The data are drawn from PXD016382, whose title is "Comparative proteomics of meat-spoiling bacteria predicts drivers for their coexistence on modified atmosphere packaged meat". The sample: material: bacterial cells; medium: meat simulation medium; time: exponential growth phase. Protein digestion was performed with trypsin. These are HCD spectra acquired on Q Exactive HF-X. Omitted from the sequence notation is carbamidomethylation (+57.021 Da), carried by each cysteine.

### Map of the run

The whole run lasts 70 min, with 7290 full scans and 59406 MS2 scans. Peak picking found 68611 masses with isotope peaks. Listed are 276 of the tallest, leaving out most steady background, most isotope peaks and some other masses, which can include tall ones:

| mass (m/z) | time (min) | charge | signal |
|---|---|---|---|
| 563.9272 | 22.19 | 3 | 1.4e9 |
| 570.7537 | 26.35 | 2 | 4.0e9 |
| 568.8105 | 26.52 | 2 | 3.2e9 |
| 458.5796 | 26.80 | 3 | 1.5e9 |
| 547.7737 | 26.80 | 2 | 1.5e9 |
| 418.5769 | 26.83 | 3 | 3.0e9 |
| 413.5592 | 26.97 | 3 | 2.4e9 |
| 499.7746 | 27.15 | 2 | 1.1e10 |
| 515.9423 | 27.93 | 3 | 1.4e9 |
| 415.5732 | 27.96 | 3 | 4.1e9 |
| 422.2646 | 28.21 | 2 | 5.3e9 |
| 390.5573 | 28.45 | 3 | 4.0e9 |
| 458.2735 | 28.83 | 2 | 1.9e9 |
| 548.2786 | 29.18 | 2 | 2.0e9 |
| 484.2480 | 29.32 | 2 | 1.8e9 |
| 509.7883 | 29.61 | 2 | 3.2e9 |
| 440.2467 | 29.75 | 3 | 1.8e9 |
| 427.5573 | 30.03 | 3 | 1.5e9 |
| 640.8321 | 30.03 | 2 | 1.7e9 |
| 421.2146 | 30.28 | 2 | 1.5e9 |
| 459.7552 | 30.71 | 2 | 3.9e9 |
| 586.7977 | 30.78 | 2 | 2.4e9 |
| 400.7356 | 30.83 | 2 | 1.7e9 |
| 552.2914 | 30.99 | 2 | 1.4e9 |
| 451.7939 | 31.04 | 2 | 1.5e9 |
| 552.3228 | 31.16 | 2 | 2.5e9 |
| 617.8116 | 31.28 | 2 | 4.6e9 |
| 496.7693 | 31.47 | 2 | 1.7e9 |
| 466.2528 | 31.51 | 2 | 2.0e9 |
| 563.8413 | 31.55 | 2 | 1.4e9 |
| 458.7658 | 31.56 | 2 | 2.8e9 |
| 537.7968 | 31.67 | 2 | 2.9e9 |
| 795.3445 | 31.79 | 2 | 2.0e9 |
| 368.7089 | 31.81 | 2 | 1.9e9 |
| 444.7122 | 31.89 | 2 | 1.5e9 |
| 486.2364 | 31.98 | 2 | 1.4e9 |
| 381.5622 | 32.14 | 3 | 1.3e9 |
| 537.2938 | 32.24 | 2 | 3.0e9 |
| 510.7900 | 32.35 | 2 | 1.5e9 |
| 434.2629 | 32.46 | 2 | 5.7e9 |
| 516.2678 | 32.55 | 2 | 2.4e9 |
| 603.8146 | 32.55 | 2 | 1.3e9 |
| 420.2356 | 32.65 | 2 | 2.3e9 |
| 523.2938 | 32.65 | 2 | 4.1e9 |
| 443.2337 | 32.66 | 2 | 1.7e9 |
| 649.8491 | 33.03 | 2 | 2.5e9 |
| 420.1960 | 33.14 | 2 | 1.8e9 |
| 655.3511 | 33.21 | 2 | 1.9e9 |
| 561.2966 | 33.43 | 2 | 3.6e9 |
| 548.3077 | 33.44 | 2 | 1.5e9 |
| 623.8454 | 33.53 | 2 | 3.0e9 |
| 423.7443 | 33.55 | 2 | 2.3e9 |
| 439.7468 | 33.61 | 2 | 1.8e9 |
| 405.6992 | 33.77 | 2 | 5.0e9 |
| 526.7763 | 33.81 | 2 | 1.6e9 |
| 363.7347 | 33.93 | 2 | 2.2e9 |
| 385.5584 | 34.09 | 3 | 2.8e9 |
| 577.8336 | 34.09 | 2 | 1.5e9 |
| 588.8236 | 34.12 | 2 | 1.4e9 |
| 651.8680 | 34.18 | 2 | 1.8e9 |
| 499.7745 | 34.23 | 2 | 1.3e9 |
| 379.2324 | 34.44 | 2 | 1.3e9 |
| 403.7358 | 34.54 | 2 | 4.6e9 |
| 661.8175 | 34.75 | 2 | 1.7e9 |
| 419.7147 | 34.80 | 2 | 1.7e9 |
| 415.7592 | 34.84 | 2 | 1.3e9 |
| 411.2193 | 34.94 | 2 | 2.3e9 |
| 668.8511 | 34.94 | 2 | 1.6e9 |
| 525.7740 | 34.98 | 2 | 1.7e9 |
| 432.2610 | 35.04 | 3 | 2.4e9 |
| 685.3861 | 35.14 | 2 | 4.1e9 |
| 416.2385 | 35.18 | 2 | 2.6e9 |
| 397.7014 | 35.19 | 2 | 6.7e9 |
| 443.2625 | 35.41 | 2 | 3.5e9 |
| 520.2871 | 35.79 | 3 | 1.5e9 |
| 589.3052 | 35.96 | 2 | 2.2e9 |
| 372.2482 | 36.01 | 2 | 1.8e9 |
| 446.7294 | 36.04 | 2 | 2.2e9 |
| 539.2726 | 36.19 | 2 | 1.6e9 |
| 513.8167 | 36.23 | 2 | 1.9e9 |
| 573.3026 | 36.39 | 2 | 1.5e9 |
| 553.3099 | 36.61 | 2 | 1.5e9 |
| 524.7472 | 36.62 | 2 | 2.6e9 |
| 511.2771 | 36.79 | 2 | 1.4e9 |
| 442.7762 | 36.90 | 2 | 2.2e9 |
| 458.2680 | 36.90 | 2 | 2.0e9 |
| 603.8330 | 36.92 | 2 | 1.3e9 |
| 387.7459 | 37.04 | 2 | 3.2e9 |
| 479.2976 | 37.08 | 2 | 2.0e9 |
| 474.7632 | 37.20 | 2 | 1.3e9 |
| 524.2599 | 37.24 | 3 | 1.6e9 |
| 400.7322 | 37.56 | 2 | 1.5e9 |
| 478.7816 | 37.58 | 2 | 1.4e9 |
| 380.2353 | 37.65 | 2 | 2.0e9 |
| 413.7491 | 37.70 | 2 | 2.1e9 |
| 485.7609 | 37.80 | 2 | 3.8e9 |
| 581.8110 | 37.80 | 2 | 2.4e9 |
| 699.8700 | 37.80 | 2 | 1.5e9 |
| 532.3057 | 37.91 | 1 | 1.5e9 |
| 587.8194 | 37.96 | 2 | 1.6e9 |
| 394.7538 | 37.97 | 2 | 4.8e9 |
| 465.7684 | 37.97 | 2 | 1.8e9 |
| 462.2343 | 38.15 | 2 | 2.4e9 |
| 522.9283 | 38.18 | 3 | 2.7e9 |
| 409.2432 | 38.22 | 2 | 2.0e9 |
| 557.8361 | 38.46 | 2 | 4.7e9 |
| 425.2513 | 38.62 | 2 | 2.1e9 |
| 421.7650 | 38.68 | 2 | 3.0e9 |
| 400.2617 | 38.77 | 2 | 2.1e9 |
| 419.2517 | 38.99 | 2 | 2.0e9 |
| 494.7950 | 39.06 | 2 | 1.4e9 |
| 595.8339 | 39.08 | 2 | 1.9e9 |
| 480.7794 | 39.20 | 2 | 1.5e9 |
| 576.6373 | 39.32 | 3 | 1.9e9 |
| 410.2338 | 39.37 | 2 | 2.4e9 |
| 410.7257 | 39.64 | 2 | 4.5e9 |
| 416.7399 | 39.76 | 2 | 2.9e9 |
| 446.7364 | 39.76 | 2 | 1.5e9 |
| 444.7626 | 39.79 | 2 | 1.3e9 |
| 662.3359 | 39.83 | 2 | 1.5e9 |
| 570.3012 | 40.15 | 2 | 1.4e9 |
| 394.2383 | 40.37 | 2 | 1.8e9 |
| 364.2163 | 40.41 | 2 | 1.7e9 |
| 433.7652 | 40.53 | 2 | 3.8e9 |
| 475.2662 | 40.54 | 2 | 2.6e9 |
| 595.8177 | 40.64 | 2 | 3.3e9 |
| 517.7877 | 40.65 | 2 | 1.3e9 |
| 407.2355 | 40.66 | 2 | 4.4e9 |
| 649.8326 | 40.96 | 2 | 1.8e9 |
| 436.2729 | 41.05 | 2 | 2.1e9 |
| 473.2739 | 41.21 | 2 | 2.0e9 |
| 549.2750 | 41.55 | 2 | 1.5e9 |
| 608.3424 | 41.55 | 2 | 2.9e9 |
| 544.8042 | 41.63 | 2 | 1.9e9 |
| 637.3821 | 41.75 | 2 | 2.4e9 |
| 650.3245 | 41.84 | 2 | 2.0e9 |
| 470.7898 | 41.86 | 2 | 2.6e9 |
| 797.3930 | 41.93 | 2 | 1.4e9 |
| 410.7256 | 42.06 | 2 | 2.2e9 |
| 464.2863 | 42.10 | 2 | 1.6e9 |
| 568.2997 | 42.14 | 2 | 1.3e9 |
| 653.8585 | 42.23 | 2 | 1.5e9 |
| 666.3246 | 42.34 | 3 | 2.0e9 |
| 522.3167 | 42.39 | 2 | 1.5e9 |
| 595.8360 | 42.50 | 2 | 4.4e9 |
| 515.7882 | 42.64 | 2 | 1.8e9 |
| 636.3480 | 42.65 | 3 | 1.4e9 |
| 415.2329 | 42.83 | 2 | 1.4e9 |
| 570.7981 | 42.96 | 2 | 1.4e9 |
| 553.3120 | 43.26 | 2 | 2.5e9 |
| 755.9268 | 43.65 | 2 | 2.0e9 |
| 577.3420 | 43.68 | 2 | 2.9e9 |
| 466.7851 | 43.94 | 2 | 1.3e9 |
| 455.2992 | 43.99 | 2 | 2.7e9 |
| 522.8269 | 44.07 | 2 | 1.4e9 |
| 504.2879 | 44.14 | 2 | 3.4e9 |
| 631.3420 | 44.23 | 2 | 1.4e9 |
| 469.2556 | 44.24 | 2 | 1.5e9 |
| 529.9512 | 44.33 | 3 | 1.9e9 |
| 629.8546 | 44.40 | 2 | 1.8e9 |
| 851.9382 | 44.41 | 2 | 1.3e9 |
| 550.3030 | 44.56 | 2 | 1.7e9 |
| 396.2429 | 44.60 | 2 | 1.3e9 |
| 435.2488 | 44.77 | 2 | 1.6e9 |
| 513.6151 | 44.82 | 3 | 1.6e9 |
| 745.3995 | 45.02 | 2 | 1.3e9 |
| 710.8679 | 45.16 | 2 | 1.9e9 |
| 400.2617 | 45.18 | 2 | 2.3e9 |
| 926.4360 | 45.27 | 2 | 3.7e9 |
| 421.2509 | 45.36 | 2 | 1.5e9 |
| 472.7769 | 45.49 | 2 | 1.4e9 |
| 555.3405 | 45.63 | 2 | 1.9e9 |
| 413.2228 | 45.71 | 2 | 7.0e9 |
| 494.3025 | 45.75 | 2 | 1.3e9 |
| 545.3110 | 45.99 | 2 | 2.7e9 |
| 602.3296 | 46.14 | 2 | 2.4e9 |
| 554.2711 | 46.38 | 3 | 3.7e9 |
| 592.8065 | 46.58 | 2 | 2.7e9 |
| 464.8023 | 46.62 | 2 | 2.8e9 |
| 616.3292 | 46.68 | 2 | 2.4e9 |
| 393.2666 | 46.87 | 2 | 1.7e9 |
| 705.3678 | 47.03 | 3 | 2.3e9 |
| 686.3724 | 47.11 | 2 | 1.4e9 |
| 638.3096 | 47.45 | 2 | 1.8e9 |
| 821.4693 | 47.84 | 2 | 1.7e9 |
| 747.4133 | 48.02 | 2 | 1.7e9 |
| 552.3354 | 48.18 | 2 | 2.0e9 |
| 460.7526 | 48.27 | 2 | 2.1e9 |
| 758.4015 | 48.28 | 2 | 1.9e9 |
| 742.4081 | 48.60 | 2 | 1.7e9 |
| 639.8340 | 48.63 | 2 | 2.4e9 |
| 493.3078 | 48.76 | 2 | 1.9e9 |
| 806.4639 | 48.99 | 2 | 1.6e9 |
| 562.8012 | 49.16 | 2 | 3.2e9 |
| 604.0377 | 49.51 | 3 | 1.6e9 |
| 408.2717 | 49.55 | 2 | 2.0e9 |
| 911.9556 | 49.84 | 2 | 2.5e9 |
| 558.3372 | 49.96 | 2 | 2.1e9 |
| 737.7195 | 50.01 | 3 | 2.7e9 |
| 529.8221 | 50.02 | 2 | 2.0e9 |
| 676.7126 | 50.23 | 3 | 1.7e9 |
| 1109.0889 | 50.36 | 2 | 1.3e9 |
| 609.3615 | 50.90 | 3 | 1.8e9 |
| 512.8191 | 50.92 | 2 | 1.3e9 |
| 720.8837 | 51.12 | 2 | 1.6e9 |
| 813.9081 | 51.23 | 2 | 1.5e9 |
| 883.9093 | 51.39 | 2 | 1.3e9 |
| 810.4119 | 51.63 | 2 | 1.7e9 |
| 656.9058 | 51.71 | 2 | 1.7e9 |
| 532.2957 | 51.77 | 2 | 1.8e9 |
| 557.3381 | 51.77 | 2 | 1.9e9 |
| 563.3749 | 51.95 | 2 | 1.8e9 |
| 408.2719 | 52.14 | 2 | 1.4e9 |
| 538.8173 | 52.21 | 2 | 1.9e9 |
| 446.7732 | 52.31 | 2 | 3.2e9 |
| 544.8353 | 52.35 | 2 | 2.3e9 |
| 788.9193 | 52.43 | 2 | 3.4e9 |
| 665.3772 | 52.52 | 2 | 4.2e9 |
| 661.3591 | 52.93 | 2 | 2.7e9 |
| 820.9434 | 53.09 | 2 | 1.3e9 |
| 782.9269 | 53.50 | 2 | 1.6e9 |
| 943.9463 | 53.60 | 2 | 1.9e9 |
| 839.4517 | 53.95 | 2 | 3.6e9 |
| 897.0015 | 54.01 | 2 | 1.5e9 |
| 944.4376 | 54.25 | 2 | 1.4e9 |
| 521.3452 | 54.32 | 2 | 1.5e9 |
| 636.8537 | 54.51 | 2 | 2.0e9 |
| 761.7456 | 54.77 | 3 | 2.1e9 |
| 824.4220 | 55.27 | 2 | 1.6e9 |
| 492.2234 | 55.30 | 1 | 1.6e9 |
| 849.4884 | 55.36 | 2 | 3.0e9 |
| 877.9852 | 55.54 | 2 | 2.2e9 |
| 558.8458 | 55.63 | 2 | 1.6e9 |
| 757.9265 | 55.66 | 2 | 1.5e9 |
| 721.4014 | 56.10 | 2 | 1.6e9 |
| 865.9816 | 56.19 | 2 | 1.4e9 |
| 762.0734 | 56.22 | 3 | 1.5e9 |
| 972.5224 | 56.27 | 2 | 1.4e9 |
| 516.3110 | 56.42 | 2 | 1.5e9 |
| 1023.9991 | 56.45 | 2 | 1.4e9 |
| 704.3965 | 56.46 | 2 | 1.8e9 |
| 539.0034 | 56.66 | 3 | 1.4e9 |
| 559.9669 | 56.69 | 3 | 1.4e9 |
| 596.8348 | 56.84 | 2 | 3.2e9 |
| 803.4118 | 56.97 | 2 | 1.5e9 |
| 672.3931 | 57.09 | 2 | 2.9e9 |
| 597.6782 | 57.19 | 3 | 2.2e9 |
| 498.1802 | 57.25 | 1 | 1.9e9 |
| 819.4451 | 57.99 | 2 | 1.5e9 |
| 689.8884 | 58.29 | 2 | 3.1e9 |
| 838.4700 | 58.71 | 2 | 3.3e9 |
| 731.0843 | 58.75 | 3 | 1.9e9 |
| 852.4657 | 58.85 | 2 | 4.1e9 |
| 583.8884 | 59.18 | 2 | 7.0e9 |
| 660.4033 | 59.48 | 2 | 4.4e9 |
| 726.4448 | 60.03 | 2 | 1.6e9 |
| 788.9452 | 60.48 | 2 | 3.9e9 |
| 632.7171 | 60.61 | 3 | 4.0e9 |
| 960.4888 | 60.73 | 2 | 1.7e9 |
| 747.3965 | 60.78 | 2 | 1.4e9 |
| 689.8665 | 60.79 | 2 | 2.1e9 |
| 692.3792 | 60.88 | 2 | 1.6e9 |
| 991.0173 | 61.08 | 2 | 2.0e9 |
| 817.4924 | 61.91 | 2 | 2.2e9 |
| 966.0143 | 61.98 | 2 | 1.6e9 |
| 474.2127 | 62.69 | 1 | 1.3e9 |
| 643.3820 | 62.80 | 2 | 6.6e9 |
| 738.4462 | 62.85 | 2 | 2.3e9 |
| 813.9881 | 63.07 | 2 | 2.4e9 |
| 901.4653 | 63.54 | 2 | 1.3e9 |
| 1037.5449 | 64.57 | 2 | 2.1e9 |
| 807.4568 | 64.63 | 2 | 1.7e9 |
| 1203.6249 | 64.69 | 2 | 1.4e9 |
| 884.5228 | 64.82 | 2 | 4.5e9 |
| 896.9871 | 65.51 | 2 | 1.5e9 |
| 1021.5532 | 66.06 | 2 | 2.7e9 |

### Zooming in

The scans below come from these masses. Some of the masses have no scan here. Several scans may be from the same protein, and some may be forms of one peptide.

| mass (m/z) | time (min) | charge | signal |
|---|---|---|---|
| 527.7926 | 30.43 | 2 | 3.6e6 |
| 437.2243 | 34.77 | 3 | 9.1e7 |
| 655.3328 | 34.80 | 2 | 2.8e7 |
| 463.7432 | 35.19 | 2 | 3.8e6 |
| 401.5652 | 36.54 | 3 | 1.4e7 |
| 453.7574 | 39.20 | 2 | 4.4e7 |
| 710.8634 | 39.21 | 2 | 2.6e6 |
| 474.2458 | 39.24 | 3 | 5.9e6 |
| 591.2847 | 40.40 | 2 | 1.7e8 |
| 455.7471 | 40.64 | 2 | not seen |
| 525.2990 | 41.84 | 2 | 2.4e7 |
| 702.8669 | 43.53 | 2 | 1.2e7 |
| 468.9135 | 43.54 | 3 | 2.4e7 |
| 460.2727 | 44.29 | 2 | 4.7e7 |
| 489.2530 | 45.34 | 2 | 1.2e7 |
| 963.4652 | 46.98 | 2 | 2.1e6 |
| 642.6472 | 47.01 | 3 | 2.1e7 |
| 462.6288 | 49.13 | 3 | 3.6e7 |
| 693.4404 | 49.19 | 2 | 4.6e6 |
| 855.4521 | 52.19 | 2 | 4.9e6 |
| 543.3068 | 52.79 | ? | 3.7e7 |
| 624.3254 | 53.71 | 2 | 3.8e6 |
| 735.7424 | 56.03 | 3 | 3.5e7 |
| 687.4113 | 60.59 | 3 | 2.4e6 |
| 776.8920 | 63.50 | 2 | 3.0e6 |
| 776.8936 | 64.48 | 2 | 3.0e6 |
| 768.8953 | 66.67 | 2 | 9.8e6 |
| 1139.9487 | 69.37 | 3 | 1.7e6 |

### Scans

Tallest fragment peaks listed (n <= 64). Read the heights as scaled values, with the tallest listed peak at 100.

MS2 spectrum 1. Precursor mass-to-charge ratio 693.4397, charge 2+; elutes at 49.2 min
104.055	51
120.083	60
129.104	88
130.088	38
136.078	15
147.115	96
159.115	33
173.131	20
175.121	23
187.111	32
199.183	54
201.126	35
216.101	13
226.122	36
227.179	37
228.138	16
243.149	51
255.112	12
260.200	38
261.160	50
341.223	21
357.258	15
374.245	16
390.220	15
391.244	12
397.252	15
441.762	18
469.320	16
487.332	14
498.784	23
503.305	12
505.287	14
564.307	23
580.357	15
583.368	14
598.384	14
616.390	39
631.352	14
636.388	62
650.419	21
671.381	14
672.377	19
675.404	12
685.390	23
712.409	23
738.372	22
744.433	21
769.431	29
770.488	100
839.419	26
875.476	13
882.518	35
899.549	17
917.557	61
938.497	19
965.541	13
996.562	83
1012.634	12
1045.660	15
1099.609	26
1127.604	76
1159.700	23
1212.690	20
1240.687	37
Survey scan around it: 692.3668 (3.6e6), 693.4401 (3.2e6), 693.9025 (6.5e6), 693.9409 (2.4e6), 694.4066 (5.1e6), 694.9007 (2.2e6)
Shortlist:
  ILNKFPSVLINK (prob. 0.99)
Source protein: Glycosyltransferase family 4 protein (CNY62_02900, A0A1D2KXV3)
Peak annotations:
120.083 → imm. F
129.104 → y1-H2O
130.088 → y1-NH3
147.115 → y1
199.183 → a2
227.179 → b2
243.149 → y2-H2O
261.160 → y2
341.223 → b3
374.245 → y3
390.220 → internal-NKF
397.252 → internal-PSVL
441.762 → b8-NH3 2+
469.320 → b4
487.332 → y4
503.305 → internal-LNKF
580.357 → y10 2+
598.384 → b5-H2O
616.390 → b5
770.488 → y7
882.518 → b8-NH3
899.549 → b8
917.557 → y8
1012.634 → b9
1045.660 → y9
1159.700 → y10
Probable second peptide in the scan: DRVIVEGINMIK/2 at m/z 693.90, with y2 260.200, y3 391.244, y4 505.287, b5 583.368, b6 712.409, b7 769.431, b9 996.562, b10 1127.604, b11 1240.687

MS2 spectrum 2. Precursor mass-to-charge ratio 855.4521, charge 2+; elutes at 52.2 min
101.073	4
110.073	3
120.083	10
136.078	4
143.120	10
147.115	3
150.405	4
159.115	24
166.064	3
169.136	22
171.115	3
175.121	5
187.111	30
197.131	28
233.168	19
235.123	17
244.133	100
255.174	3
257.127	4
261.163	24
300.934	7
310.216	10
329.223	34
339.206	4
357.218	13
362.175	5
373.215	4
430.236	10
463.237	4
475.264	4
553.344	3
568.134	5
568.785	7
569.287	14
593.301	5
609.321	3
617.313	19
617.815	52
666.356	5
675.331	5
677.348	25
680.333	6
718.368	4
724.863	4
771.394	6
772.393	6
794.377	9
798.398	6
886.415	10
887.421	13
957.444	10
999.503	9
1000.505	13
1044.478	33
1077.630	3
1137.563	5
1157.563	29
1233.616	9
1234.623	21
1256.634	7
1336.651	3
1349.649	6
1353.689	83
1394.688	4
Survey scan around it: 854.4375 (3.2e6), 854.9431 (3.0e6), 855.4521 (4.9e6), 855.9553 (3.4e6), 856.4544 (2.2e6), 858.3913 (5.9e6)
Shortlist:
  SVGLPVISYNSYGPEK (prob. 0.99)
Source protein: Glycosyltransferase family 4 protein (CNY62_02900, A0A1D2KXV3)
Peak annotations:
136.078 → imm. Y
143.120 → internal-GL-CO
147.115 → y1
159.115 → a2
169.136 → internal-PV-CO
171.115 → internal-GL
187.111 → b2
197.131 → internal-PV
244.133 → b3
310.216 → internal-LPV
329.223 → a4
339.206 → b4-H2O
357.218 → b4
373.215 → y3
430.236 → y4
553.344 → b6
593.301 → y5
677.348 → y12 2+
680.333 → y6
794.377 → y7
957.444 → y8
1044.478 → y9
1157.563 → y10
1256.634 → y11
1336.651 → y12-NH3
1353.689 → y12

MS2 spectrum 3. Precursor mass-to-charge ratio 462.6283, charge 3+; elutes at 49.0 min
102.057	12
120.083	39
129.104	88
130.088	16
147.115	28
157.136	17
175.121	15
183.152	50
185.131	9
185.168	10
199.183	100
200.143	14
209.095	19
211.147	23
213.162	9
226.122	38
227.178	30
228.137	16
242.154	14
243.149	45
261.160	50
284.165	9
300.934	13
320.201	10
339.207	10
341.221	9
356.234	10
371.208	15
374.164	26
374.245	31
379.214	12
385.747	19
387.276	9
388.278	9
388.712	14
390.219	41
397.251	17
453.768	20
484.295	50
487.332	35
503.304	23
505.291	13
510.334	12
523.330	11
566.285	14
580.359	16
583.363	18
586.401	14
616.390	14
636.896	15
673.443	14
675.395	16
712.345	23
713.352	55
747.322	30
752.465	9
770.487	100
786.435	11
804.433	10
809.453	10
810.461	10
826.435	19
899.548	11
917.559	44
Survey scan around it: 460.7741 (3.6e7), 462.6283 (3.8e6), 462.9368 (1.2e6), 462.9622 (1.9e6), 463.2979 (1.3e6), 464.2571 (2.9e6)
The same neutral mass as scan 1, at another charge and at about the same time. Recurring here: that scan's b8, y1, y2, y3, y4, y7, y8 and y10 2+.
Shortlist:
  ILNKFPSVLINK (prob. 0.99)
Source protein: Glycosyltransferase family 4 protein (CNY62_02900, A0A1D2KXV3)
Peak annotations:
120.083 → imm. F
129.104 → y1-H2O
130.088 → y1-NH3
147.115 → y1
199.183 → a2
227.178 → b2
243.149 → y2-H2O
261.160 → y2
284.165 → internal-PSV
341.221 → b3
356.234 → y3-H2O
374.245 → y3
385.747 → y7 2+
390.219 → internal-NKF
397.251 → internal-PSVL
487.332 → y4
503.304 → internal-LNKF
510.334 → internal-PSVLI
523.330 → y9 2+
580.359 → y10 2+
586.401 → y5
616.390 → b5
636.896 → y11 2+
770.487 → y7
899.548 → b8
917.559 → y8
Probable second peptide in the scan: DRVIVEGINMIK/3 at m/z 462.94, with b3 371.208, b4 484.295, y4 505.291, b5 583.363, y6 675.395

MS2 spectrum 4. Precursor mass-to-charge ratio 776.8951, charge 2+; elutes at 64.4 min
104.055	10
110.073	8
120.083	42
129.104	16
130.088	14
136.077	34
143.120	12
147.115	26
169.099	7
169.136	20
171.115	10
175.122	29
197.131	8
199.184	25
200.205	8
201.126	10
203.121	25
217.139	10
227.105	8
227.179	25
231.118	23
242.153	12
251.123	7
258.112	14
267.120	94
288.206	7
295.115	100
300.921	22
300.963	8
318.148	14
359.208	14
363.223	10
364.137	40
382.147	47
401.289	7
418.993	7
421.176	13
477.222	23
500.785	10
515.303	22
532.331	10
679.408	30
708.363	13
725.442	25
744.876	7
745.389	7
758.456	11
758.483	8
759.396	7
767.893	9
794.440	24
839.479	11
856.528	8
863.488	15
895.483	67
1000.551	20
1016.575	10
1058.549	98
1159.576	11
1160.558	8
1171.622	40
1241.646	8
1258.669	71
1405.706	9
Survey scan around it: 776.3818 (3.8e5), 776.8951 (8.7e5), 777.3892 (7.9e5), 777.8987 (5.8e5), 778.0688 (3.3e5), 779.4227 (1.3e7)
Shortlist:
  M(ox)FSLYTDFMLIR (prob. 0.99)
Source protein: Glycosyltransferase family 4 protein (CNY62_02900, A0A1D2KXV3)
Peak annotations:
104.055 → imm. M
120.083 → imm. F
136.077 → imm. Y
175.122 → y1
199.184 → internal-LI-CO
201.126 → internal-SL
227.179 → internal-LI
267.120 → a2
288.206 → y2
295.115 → b2
318.148 → b3-CH4SO
364.137 → b3-H2O
382.147 → b3
401.289 → y3
477.222 → b4-H2O
515.303 → y4-NH3
532.331 → y4
679.408 → y5
767.893 → parent-H2O 2+
794.440 → y6
895.483 → y7
1058.549 → y8
1171.622 → y9
1241.646 → y10-NH3
1258.669 → y10

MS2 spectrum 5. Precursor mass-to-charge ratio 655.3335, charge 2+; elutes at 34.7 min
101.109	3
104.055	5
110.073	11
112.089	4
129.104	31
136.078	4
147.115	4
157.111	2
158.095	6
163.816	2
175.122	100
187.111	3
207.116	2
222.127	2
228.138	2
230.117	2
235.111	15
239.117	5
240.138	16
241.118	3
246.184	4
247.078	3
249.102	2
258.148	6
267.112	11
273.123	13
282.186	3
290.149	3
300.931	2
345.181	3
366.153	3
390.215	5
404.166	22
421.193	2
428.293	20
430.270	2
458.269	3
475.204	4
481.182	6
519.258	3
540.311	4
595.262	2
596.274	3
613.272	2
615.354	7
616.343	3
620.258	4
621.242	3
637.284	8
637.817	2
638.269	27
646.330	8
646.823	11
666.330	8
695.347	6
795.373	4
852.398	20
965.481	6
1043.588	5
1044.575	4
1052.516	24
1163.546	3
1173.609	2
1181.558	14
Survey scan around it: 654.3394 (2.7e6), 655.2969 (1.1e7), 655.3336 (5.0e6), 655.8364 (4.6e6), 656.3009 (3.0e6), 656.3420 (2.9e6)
Shortlist:
  KESLGEFESAGR (prob. 0.99)
Source protein: GatB/YqeY domain-containing protein (yqeY, A0A1D2LUX2)
Peak annotations:
101.109 → a1
112.089 → imm. R-NH3
157.111 → y1-H2O
158.095 → y1-NH3
175.122 → y1
240.138 → b2-H2O
258.148 → b2
345.181 → b3
390.215 → y4
430.270 → a4
458.269 → b4
519.258 → y5
646.330 → parent-H2O 2+
646.823 → parent-NH3 2+
666.330 → y6
795.373 → y7
852.398 → y8
965.481 → y9
1052.516 → y10
1163.546 → y11-H2O
1181.558 → y11

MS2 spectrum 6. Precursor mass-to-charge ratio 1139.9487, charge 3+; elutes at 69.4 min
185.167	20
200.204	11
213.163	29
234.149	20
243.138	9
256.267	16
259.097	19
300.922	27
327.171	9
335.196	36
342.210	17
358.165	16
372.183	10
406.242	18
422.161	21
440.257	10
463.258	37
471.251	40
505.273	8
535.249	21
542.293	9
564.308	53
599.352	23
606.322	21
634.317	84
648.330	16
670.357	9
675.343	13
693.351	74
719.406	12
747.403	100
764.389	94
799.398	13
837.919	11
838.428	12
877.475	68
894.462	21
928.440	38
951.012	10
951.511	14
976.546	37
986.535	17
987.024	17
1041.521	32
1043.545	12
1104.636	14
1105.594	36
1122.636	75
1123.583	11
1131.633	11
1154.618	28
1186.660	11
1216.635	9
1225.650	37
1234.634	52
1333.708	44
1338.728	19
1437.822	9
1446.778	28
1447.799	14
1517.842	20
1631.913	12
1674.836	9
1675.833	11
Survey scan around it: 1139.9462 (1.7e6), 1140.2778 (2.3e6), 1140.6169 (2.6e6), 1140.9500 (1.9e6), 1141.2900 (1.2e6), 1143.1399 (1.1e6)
Shortlist:
  VIEEYLPTQLTEEEILAIVEEVIAETGATSK (prob. 0.99)
Source protein: GatB/YqeY domain-containing protein (yqeY, A0A1D2LUX2)
Peak annotations:
185.167 → a2
213.163 → b2
234.149 → y2
243.138 → internal-IE
259.097 → internal-EE
327.171 → internal-PTQ
335.196 → y3
342.210 → b3
358.165 → internal-VEE
372.183 → internal-IEE
422.161 → internal-EEY
440.257 → internal-LPTQ
463.258 → y5
471.251 → b4
535.249 → internal-IEEY
564.308 → y6
606.322 → a5
634.317 → b5
675.343 → y7-H2O
693.351 → y7
719.406 → a6
747.403 → b6
764.389 → y8
877.475 → y9
976.546 → y10
1105.594 → y11
1186.660 → b10
1234.634 → y12
1333.708 → y13
1446.778 → y14
1674.836 → b14
1675.833 → b14 13C

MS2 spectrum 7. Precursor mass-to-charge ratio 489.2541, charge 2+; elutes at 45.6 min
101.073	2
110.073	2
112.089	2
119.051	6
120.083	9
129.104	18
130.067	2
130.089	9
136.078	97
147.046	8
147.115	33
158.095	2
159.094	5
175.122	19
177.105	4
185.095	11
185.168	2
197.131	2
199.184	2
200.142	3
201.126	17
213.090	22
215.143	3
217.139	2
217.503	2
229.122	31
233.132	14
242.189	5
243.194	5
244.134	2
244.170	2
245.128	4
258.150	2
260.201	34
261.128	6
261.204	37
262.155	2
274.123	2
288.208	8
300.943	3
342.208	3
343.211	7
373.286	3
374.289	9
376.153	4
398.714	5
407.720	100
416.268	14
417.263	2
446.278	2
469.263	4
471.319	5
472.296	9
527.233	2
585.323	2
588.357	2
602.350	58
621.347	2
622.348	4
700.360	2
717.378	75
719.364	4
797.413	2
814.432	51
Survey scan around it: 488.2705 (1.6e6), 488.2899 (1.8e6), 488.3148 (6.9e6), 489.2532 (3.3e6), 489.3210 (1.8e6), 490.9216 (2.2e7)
Shortlist:
  YPDWQLR (prob. 0.99)
Source protein: Glycosyltransferase family 4 protein (CNY62_02900, A0A1D2KXV3)
Peak annotations:
101.073 → imm. Q
112.089 → imm. R-NH3
136.078 → imm. Y
158.095 → y1-NH3
159.094 → imm. W
175.122 → y1
185.095 → internal-PD-CO
213.090 → internal-PD
233.132 → a2
261.128 → b2
288.208 → y2
376.153 → b3
398.714 → y6-H2O 2+
407.720 → y6 2+
416.268 → y3
527.233 → internal-PDWQ
585.323 → y4-NH3
602.350 → y4
717.378 → y5
797.413 → y6-NH3
814.432 → y6

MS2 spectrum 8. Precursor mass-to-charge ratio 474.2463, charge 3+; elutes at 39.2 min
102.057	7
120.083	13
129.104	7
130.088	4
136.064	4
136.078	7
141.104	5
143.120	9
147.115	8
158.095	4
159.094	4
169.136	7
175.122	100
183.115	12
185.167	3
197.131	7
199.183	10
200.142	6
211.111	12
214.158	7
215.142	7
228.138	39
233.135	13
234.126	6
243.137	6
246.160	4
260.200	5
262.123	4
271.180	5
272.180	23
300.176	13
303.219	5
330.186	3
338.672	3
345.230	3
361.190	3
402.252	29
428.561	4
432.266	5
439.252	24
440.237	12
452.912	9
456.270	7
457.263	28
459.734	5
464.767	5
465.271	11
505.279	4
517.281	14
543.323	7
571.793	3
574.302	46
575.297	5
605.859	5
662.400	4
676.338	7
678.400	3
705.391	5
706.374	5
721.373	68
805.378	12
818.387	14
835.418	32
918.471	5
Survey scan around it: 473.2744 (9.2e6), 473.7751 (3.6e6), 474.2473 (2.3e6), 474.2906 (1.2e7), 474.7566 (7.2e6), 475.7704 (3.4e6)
Shortlist:
  M(ox)IELIEDEEKR (prob. 0.99)
Source protein: Glycosyltransferase family 4 protein (CNY62_02900, A0A1D2KXV3)
Peak annotations:
102.057 → imm. E
158.095 → y1-NH3
175.122 → y1
197.131 → b2-CH4SO
233.135 → a2
303.219 → y2
338.672 → y5 2+
432.266 → y3
452.912 → parent-CH4SO 3+
459.734 → y7 2+
571.793 → y9-H2O 2+
676.338 → y5
805.378 → y6
918.471 → y7
Probable second peptide in the scan: INFGDGVAR/2 at m/z 474.76, with b2 228.138, y2 246.160, y3 345.230, y4 402.252, y5 517.281, y6 574.302, y7 721.373, y8 835.418

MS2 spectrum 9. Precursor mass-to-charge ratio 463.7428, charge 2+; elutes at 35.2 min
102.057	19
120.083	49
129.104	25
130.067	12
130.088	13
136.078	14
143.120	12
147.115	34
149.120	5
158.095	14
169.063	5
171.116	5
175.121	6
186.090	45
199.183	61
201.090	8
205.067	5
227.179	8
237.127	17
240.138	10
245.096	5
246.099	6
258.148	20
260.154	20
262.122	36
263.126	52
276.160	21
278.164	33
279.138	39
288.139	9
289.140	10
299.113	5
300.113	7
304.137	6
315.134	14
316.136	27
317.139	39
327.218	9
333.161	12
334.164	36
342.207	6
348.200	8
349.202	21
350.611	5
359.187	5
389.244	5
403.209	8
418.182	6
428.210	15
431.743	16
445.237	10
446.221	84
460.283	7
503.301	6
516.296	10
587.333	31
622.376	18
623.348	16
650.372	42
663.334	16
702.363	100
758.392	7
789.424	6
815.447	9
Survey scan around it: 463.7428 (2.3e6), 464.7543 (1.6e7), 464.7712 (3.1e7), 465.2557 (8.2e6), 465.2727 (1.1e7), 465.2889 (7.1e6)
Shortlist:
  M(ox)GVYALEK (prob. 0.90)
Source protein: Glycosyltransferase family 4 protein (CNY62_02900, A0A1D2KXV3)
Peak annotations:
102.057 → imm. E
129.104 → y1-H2O
130.088 → y1-NH3
136.078 → imm. Y
147.115 → y1
205.067 → b2
240.138 → b3-CH4SO
258.148 → y2-H2O
276.160 → y2
304.137 → b3
389.244 → y3
431.743 → parent-CH4SO 2+
460.283 → y4
623.348 → y5

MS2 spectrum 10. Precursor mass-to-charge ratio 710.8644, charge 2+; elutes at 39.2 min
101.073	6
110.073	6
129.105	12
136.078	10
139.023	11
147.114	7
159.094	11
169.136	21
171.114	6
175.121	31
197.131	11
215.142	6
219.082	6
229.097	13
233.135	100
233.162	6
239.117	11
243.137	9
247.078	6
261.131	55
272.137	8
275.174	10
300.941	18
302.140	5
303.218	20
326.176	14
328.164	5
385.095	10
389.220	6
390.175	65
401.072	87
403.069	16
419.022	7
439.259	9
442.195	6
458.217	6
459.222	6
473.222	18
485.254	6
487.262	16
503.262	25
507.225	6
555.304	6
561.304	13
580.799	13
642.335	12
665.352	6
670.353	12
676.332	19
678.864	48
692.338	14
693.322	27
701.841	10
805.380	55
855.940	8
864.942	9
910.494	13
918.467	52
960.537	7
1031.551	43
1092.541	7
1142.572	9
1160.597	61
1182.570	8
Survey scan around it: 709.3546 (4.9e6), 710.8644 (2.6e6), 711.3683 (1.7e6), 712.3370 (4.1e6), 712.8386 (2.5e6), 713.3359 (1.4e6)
Same neutral mass as scan 8, at another charge and at about the same time. Shared peaks include that scan's y1, y2, y5, y6 and y7.
Shortlist:
  M(ox)IELIEDEEKR (prob. 0.99)
Source protein: Glycosyltransferase family 4 protein (CNY62_02900, A0A1D2KXV3)
Peak annotations:
175.121 → y1
197.131 → b2-CH4SO
215.142 → internal-IE-CO
233.135 → a2
243.137 → internal-IE
261.131 → b2
303.218 → y2
326.176 → b3-CH4SO
390.175 → b3
439.259 → b4-CH4SO
485.254 → b4-H2O
503.262 → b4
561.304 → y4
580.799 → y9 2+
676.332 → y5
678.864 → parent-CH4SO 2+
805.380 → y6
918.467 → y7
1031.551 → y8
1160.597 → y9

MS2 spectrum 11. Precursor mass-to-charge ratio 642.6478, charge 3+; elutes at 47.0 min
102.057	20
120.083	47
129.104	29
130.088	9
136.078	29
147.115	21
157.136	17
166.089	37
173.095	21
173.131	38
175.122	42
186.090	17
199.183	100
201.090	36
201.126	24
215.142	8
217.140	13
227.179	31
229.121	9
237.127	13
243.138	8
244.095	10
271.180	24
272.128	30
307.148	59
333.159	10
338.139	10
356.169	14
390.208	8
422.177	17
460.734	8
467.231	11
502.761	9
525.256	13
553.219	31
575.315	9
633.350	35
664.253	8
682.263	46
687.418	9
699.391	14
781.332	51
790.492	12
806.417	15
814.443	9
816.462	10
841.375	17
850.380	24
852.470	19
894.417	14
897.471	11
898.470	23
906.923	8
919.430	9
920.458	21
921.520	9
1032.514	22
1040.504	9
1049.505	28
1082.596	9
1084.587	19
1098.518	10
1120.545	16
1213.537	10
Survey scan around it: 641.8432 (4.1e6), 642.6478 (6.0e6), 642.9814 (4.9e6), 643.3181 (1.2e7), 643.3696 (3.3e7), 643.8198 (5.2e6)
Shortlist:
  LIENDKDGFIVEMDCK (prob. 0.99)
Source protein: Glycosyltransferase family 4 protein (CNY62_02900, A0A1D2KXV3)
Peak annotations:
102.057 → imm. E
120.083 → imm. F
129.104 → y1-H2O
130.088 → y1-NH3
147.115 → y1
199.183 → a2
227.179 → b2
307.148 → y2
422.177 → y3
553.219 → y4
664.253 → y5-H2O
682.263 → y5
781.332 → y6
841.375 → y14-H2O 2+
850.380 → y14 2+
894.417 → y7
906.923 → y15 2+
1032.514 → b9
1098.518 → y9
1213.537 → y10

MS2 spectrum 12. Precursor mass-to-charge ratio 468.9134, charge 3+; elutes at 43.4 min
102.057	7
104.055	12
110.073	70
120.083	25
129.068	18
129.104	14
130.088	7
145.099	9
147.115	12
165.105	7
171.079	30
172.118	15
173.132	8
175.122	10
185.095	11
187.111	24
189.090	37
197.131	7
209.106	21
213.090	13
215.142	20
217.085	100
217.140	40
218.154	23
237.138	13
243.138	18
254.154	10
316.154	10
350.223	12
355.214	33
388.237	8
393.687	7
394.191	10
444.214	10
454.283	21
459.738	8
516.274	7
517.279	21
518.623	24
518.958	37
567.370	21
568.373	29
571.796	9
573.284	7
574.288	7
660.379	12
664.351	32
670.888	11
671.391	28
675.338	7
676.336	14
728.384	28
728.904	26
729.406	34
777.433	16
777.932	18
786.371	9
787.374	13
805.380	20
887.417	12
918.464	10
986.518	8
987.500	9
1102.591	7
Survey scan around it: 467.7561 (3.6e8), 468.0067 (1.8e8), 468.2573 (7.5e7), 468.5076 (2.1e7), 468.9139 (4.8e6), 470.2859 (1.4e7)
Relative to scan 10, the neutral mass is about 16.00 Da lighter. Shared peaks include that scan's y1, y5, y6 and y7.
Shortlist:
  MIELIEDEEKR (prob. 0.90)
Source protein: Glycosyltransferase family 4 protein (CNY62_02900, A0A1D2KXV3)
Peak annotations:
102.057 → imm. E
104.055 → imm. M
175.122 → y1
217.140 → a2
394.191 → y6-H2O 2+
459.738 → y7 2+
516.274 → y8 2+
571.796 → y9-H2O 2+
676.336 → y5
787.374 → y6-H2O
805.380 → y6
918.464 → y7
Probable second peptide in the scan: TDVPDFRPGDTVIVHAK/4 at m/z 467.51, with y1 147.115, b2 217.085, y2 218.154, b3 316.154, y3 355.214, y4 454.283, y5 567.370

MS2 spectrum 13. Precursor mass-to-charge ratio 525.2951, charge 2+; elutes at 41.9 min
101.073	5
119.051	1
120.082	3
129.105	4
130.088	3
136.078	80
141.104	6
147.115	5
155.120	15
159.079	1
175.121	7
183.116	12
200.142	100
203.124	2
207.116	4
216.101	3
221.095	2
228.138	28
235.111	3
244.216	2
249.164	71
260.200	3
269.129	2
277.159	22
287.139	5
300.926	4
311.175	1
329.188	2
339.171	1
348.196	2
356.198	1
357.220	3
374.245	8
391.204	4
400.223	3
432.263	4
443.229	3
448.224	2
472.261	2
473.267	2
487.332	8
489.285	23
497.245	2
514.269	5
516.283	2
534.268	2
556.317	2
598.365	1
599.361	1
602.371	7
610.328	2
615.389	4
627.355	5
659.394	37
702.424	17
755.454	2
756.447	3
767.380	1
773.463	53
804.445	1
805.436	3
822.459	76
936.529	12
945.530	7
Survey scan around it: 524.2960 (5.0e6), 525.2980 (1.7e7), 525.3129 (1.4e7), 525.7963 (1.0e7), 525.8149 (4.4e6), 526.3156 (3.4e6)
Shortlist:
  NIYGIGGTVR (prob. 0.99)
Source protein: Glycosyltransferase family 4 protein (CNY62_02900, A0A1D2KXV3)
Peak annotations:
136.078 → imm. Y
159.079 → internal-GT
175.121 → y1
200.142 → a2
216.101 → internal-GGT
221.095 → internal-YG
228.138 → b2
249.164 → internal-IY-CO
277.159 → internal-IY
329.188 → internal-IGGT
391.204 → b3
432.263 → y4
448.224 → b4
472.261 → y5-NH3
489.285 → y5
602.371 → y6
659.394 → y7
804.445 → y8-H2O
805.436 → y8-NH3
822.459 → y8

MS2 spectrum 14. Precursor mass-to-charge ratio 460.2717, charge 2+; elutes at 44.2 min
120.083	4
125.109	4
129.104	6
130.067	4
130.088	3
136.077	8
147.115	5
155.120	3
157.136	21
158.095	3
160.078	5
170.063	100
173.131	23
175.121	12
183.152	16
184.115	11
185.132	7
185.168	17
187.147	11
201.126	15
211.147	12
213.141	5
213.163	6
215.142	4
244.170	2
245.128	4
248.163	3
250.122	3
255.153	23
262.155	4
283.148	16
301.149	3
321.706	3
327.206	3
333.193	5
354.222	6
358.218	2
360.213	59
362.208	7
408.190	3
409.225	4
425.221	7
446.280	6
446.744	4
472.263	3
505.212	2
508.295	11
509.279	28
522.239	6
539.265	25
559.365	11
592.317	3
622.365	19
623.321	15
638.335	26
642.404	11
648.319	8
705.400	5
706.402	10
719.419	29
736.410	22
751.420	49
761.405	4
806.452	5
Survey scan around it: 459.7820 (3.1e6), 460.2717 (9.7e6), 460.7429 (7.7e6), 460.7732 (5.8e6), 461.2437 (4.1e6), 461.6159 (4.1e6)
Shortlist:
  LSPLFNTK (prob. 0.99)
Source protein: Glycosyltransferase family 4 protein (CNY62_02900, A0A1D2KXV3)
Peak annotations:
120.083 → imm. F
129.104 → y1-H2O
130.088 → y1-NH3
147.115 → y1
173.131 → a2
201.126 → b2
248.163 → y2
358.218 → internal-PLF
360.213 → y6 2+
362.208 → y3
472.263 → internal-PLFN
509.279 → y4
622.365 → y5
719.419 → y6
806.452 → y7
Probable second peptide in the scan: IVM(ox)LLTGR/2 at m/z 459.78, with y1 175.121, b2 213.163, y3 333.193, y4 446.280, y5 559.365, y6 706.402

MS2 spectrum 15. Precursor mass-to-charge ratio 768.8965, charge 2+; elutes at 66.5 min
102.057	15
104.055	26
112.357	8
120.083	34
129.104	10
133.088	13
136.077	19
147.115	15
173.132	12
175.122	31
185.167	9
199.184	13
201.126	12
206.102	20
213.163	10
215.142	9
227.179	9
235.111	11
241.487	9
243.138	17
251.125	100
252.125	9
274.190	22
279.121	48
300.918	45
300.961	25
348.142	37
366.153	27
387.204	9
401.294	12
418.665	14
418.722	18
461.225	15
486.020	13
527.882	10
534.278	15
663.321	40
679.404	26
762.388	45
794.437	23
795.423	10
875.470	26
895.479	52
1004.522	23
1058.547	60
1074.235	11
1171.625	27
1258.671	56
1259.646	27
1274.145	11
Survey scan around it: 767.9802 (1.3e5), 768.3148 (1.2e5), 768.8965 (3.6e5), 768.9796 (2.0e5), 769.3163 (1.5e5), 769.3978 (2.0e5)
Compared with scan 4, this peptide measures about 16.00 Da lighter. Shared peaks include that scan's y1, y3, y5, y6, y7, y8, y9 and y10. Shifted by that mass: that scan's b2 to 279.121, b3 to 366.153.
Shortlist:
  MFSLYTDFMLIR (prob. 0.99)
Source protein: Glycosyltransferase family 4 protein (CNY62_02900, A0A1D2KXV3)
Peak annotations:
104.055 → imm. M
120.083 → imm. F
136.077 → imm. Y
173.132 → internal-SL-CO
175.122 → y1
199.184 → internal-LI-CO
201.126 → internal-SL
227.179 → internal-LI
235.111 → internal-FS
251.125 → a2
279.121 → b2
348.142 → b3-H2O
366.153 → b3
401.294 → y3
461.225 → b4-H2O
679.404 → y5
794.437 → y6
895.479 → y7
1058.547 → y8
1171.625 → y9
1258.671 → y10

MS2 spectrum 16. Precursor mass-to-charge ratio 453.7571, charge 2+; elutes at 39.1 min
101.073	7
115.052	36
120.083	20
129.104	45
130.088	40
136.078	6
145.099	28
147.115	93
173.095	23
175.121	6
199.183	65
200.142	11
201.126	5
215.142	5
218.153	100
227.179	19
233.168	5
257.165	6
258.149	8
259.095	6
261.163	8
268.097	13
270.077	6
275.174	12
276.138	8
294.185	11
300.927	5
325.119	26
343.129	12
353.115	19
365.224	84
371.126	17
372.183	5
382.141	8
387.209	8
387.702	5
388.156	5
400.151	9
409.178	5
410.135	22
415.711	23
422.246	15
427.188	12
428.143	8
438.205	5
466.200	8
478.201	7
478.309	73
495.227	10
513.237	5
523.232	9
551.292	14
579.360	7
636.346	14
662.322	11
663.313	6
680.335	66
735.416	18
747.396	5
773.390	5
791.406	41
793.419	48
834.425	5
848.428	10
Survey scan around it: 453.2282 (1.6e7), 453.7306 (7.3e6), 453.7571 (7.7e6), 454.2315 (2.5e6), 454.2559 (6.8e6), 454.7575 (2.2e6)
Shortlist:
  ILEEFQK (prob. 0.99)
Source protein: Glycosyltransferase family 4 protein (CNY62_02900, A0A1D2KXV3)
Peak annotations:
101.073 → imm. Q
120.083 → imm. F
129.104 → y1-H2O
130.088 → y1-NH3
147.115 → y1
199.183 → a2
227.179 → b2
257.165 → y2-H2O
258.149 → y2-NH3
275.174 → y2
372.183 → internal-LEE
422.246 → y3
551.292 → y4
662.322 → y5-H2O
663.313 → y5-NH3
680.335 → y5
793.419 → y6

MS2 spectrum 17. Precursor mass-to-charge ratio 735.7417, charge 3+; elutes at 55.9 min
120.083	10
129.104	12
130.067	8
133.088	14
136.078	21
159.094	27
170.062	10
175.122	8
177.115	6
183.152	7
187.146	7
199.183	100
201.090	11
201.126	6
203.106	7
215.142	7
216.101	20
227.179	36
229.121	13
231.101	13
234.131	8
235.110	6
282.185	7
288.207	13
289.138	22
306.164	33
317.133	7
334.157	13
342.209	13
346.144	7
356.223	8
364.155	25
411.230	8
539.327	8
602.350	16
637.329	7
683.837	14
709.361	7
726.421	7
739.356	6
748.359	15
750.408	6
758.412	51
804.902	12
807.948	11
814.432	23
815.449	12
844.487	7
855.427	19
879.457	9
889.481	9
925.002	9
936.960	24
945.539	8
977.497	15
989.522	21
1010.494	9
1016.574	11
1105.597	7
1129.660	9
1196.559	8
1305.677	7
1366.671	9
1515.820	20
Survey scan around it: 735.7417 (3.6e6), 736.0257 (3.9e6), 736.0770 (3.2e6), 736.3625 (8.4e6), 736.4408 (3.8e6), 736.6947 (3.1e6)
Shortlist:
  LIEAYVPIAEKYPDWQLR selected as M+1 (prob. 0.99)
Source protein: Glycosyltransferase family 4 protein (CNY62_02900, A0A1D2KXV3)
Peak annotations:
136.078 → imm. Y
159.094 → imm. W
175.122 → y1
199.183 → a2
201.090 → internal-EA
227.179 → b2
235.110 → internal-AY
282.185 → internal-PIA
288.207 → y2
346.144 → internal-EAY-H2O
356.223 → b3
364.155 → internal-EAY
411.230 → internal-PIAE
539.327 → internal-PIAEK
602.350 → y4
758.412 → y12 2+
807.948 → y13 2+
814.432 → y6
889.481 → y14 2+
925.002 → y15 2+
977.497 → y7
989.522 → y16 2+
1105.597 → y8
1305.677 → y10
1515.820 → y12

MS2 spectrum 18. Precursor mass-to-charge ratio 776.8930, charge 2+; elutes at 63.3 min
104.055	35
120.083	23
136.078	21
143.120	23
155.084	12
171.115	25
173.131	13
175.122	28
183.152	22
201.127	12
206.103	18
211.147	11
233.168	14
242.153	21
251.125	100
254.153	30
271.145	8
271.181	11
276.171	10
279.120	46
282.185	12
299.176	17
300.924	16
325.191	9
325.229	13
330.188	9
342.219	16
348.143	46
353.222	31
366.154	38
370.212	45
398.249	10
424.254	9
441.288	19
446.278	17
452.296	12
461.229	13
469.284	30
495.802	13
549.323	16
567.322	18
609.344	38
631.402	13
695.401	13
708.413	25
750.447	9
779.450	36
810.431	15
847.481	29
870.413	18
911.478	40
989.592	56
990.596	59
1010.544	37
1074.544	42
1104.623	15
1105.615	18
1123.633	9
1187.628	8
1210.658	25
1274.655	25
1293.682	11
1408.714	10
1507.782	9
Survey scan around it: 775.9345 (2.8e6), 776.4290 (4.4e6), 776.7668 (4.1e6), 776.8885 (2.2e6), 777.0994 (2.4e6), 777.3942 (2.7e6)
Compared with scan 15, the neutral mass is about 15.99 Da heavier. The peaks in common include scan 15's b2, b3 and y1. Shifted by that mass: scan 15's y5 to 695.401, y6 to 810.431, y7 to 911.478, y8 to 1074.544, y9 to 1187.628.
Shortlist:
  MFSLYTDFM(ox)LIR (prob. 0.99)
Source protein: Glycosyltransferase family 4 protein (CNY62_02900, A0A1D2KXV3)
Peak annotations:
104.055 → imm. M
120.083 → imm. F
136.078 → imm. Y
175.122 → y1
251.125 → a2
271.181 → y2-NH3
279.120 → b2
348.143 → b3-H2O
366.154 → b3
461.229 → b4-H2O
631.402 → y5-CH4SO
695.401 → y5
810.431 → y6
847.481 → y7-CH4SO
911.478 → y7
1010.544 → y8-CH4SO
1074.544 → y8
1123.633 → y9-CH4SO
1187.628 → y9
1210.658 → y10-CH4SO
1274.655 → y10
Probable second peptide in the scan: AVAAGVPGVVVDGMDPLAVYAVTR/3 at m/z 776.43, with b2 171.115, b3 242.153, y2 276.171, b5 370.212, y4 446.278, b6 469.284, y5 609.344, y6 708.413, y7 779.450, y9 989.592, y10 1104.623

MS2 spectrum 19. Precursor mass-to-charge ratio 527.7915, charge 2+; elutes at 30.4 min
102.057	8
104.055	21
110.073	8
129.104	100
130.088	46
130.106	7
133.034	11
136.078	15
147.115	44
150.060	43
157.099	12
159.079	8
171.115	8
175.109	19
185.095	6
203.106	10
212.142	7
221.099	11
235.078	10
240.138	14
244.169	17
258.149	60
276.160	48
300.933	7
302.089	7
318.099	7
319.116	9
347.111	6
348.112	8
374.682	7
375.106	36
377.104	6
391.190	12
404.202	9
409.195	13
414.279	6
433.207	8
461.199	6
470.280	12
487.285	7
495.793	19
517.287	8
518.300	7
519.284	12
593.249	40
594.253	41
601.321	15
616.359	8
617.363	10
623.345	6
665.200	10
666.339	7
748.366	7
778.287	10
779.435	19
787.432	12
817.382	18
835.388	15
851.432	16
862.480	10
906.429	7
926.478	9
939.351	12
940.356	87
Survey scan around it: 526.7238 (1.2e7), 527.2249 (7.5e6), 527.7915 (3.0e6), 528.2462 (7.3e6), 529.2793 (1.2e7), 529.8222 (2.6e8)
Against scan 9, the neutral mass is about 128.10 Da heavier. Shared peaks include scan 9's y1, y2 and y5.
Shortlist:
  KM(ox)GVYALEK (prob. 0.99)
Source protein: Glycosyltransferase family 4 protein (CNY62_02900, A0A1D2KXV3)
Peak annotations:
102.057 → imm. E
104.055 → imm. M
129.104 → y1-H2O
130.088 → y1-NH3
130.106 → y1-H2O 13C
136.078 → imm. Y
147.115 → y1
212.142 → b2-CH4SO
258.149 → y2-H2O
276.160 → y2
495.793 → parent-CH4SO 2+
519.284 → parent-NH3 2+
623.345 → y5
666.339 → b6
779.435 → y7
862.480 → y8-CH4SO
926.478 → y8

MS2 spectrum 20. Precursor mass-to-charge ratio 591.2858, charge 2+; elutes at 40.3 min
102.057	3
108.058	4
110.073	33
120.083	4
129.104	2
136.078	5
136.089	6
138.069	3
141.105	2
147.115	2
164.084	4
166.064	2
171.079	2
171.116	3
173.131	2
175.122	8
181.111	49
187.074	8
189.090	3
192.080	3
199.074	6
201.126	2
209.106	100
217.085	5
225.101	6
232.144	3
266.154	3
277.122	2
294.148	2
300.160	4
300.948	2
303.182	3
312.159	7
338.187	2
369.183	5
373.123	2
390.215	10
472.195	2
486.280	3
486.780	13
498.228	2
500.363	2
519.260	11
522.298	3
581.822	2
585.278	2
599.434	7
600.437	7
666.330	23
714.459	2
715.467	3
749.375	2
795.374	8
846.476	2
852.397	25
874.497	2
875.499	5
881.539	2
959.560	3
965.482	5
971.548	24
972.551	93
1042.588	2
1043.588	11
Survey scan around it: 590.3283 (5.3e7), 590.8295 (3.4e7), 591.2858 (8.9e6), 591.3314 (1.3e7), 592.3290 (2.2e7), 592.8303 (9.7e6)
Against scan 5, the neutral mass is about 128.10 Da lighter. Shared peaks include scan 5's y1, y4, y5, y6, y7, y8 and y9. Moved by the same mass: scan 5's b3 to 217.085 (b2 here).
Shortlist:
  ESLGEFESAGR (prob. 0.99)
Source protein: GatB/YqeY domain-containing protein (yqeY, A0A1D2LUX2)
Peak annotations:
102.057 → a1
120.083 → imm. F
175.122 → y1
189.090 → a2
199.074 → b2-H2O
217.085 → b2
232.144 → y2
300.160 → internal-LGE
303.182 → y3
312.159 → b3-H2O
369.183 → b4-H2O
390.215 → y4
498.228 → b5-H2O
519.260 → y5
666.330 → y6
795.374 → y7
852.397 → y8
965.482 → y9
Probable second peptide in the scan: HAPCDVLIVR/2 at m/z 590.33, with b2 209.106, y4 500.363, y5 599.434, y6 714.459, y7 874.497, y8 971.548, y9 1042.588

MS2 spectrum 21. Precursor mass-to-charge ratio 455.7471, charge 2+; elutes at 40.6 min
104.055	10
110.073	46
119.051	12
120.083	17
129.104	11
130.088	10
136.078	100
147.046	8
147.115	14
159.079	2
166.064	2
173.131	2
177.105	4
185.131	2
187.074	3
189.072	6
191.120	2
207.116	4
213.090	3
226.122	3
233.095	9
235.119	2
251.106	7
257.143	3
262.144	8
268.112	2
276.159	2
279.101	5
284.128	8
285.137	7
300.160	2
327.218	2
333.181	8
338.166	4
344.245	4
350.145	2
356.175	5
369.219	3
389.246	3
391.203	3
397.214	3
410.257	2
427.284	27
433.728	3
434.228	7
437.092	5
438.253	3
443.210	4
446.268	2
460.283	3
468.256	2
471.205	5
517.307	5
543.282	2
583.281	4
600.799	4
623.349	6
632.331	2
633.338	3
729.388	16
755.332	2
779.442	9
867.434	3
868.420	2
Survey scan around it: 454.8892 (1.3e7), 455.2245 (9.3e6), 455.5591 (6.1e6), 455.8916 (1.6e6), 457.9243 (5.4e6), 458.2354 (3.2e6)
Compared with scan 9, this peptide measures about 15.99 Da lighter. Shared peaks include that scan's y1, y2, y3, y4 and y5. Shifted by that mass: scan 9's b2 to 189.072.
Shortlist:
  MGVYALEK (prob. 0.99)
Source protein: Glycosyltransferase family 4 protein (CNY62_02900, A0A1D2KXV3)
Peak annotations:
104.055 → imm. M
129.104 → y1-H2O
130.088 → y1-NH3
136.078 → imm. Y
147.115 → y1
189.072 → b2
276.159 → y2
389.246 → y3
391.203 → internal-GVYA
460.283 → y4
623.349 → y5
779.442 → y7
Probable second peptide in the scan: YDAFHPDALADK/3 at m/z 454.89, with y2 262.144, b2 279.101, y3 333.181, y4 446.268, y5 517.307, y6 632.331, y7 729.388

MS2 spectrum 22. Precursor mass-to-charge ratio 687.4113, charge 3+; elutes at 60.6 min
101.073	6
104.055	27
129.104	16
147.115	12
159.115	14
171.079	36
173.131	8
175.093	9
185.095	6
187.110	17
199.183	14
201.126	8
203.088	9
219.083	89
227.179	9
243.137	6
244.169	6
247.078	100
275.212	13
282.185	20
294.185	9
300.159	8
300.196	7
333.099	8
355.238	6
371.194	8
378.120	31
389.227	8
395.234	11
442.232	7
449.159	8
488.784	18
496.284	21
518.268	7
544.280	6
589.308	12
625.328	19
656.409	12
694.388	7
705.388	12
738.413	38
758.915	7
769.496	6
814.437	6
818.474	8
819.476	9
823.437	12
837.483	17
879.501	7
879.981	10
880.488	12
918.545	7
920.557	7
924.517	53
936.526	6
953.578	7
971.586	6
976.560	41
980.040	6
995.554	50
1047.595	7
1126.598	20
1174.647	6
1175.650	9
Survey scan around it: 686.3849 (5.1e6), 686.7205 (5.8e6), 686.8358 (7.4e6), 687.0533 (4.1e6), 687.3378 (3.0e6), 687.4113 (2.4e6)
Shortlist:
  LKSDVLITTIPSFNLLSAK (prob. 0.90)
Source protein: Glycosyltransferase family 4 protein (CNY62_02900, A0A1D2KXV3)
Peak annotations:
129.104 → y1-H2O
147.115 → y1
201.126 → y2-NH3
488.784 → y9 2+
656.409 → b6
769.496 → b7
879.501 → y8
953.578 → b9-H2O
971.586 → b9
976.560 → y9
Probable second peptide in the scan: DMMASVLETTFK/2 at m/z 686.84, with b2 247.078, y2 294.185, b3 378.120, y3 395.234, b4 449.159, y4 496.284, y5 625.328, y6 738.413, y7 837.483, y8 924.517, y9 995.554, y10 1126.598

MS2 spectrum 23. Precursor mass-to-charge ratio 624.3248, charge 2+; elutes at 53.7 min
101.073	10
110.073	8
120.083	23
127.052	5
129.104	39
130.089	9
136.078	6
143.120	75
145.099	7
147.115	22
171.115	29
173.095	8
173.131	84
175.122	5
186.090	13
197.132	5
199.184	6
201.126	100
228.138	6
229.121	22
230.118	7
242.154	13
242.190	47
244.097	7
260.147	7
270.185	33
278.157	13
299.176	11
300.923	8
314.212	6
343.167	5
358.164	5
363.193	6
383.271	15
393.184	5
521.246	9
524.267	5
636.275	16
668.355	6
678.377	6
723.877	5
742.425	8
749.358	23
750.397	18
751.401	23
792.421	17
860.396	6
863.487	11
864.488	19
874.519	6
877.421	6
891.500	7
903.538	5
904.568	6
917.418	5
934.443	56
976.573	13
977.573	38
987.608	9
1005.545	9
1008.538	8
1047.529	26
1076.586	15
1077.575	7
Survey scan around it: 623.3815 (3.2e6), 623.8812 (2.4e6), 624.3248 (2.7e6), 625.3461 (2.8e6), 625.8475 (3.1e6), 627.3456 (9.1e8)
Shortlist:
  SLLGQLN(deam)QDMK (prob. 0.98)
Source protein: GatB/YqeY domain-containing protein (yqeY, A0A1D2LUX2)
Peak annotations:
101.073 → imm. Q
129.104 → y1-H2O
130.089 → y1-NH3
147.115 → y1
173.131 → a2
201.126 → b2
260.147 → y2-H2O
278.157 → y2
299.176 → internal-LGQ
314.212 → b3
393.184 → y3
521.246 → y4
524.267 → y9 2+
636.275 → y5
749.358 → y6
860.396 → y7-NH3
877.421 → y7
917.418 → y8-NH3
934.443 → y8
1047.529 → y9

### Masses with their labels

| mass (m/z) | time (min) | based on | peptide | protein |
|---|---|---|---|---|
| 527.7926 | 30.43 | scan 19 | KM(ox)GVYALEK | Glycosyltransferase family 4 protein (A0A1D2KXV3) |
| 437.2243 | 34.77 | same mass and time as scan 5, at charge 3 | KESLGEFESAGR | yqeY |
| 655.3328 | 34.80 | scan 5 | KESLGEFESAGR | yqeY |
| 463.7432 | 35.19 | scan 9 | M(ox)GVYALEK | Glycosyltransferase family 4 protein (A0A1D2KXV3) |
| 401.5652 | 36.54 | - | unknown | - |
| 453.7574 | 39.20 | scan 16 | ILEEFQK | Glycosyltransferase family 4 protein (A0A1D2KXV3) |
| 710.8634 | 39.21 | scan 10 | M(ox)IELIEDEEKR | Glycosyltransferase family 4 protein (A0A1D2KXV3) |
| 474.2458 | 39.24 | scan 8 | M(ox)IELIEDEEKR | Glycosyltransferase family 4 protein (A0A1D2KXV3) |
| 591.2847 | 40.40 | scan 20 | ESLGEFESAGR | yqeY |
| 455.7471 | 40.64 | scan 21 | MGVYALEK | Glycosyltransferase family 4 protein (A0A1D2KXV3) |
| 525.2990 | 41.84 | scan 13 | NIYGIGGTVR | Glycosyltransferase family 4 protein (A0A1D2KXV3) |
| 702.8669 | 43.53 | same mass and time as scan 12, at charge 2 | MIELIEDEEKR | Glycosyltransferase family 4 protein (A0A1D2KXV3) |
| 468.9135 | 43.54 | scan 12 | MIELIEDEEKR | Glycosyltransferase family 4 protein (A0A1D2KXV3) |
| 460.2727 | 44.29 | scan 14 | LSPLFNTK | Glycosyltransferase family 4 protein (A0A1D2KXV3) |
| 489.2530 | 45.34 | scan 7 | YPDWQLR | Glycosyltransferase family 4 protein (A0A1D2KXV3) |
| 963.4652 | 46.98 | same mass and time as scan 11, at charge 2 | LIENDKDGFIVEMDCK | Glycosyltransferase family 4 protein (A0A1D2KXV3) |
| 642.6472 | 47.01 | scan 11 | LIENDKDGFIVEMDCK | Glycosyltransferase family 4 protein (A0A1D2KXV3) |
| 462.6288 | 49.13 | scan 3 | ILNKFPSVLINK | Glycosyltransferase family 4 protein (A0A1D2KXV3) |
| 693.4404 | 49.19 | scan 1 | ILNKFPSVLINK | Glycosyltransferase family 4 protein (A0A1D2KXV3) |
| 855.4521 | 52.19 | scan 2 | SVGLPVISYNSYGPEK | Glycosyltransferase family 4 protein (A0A1D2KXV3) |
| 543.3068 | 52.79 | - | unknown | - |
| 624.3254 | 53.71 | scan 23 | SLLGQLN(deam)QDMK | yqeY |
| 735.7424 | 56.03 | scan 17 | LIEAYVPIAEKYPDWQLR selected as M+1 | Glycosyltransferase family 4 protein (A0A1D2KXV3) |
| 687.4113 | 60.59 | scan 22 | LKSDVLITTIPSFNLLSAK | Glycosyltransferase family 4 protein (A0A1D2KXV3) |
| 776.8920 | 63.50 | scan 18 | MFSLYTDFM(ox)LIR | Glycosyltransferase family 4 protein (A0A1D2KXV3) |
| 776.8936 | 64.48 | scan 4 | M(ox)FSLYTDFMLIR | Glycosyltransferase family 4 protein (A0A1D2KXV3) |
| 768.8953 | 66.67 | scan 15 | MFSLYTDFMLIR | Glycosyltransferase family 4 protein (A0A1D2KXV3) |
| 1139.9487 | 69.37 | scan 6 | VIEEYLPTQLTEEEILAIVEEVIAETGATSK | yqeY |

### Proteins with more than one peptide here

- Scans 1, 2, 3, 4, 7, 8, 9, 10, 11, 12, 13, 14, 15, 16, 17, 18, 19, 21 and 22: 13 peptides of Glycosyltransferase family 4 protein (CNY62_02900, A0A1D2KXV3). These scans cover residues 9-18, 56-63, 78-89, 96-107, 112-130, 225-242, 275-281, 303-334, 341-351 and 353-361 of its 383 residues.
- Scans 5, 6, 20 and 23: 4 peptides of GatB/YqeY domain-containing protein (yqeY, A0A1D2LUX2). These scans cover residues 2-12, 61-72 and 85-115 of its 147 residues.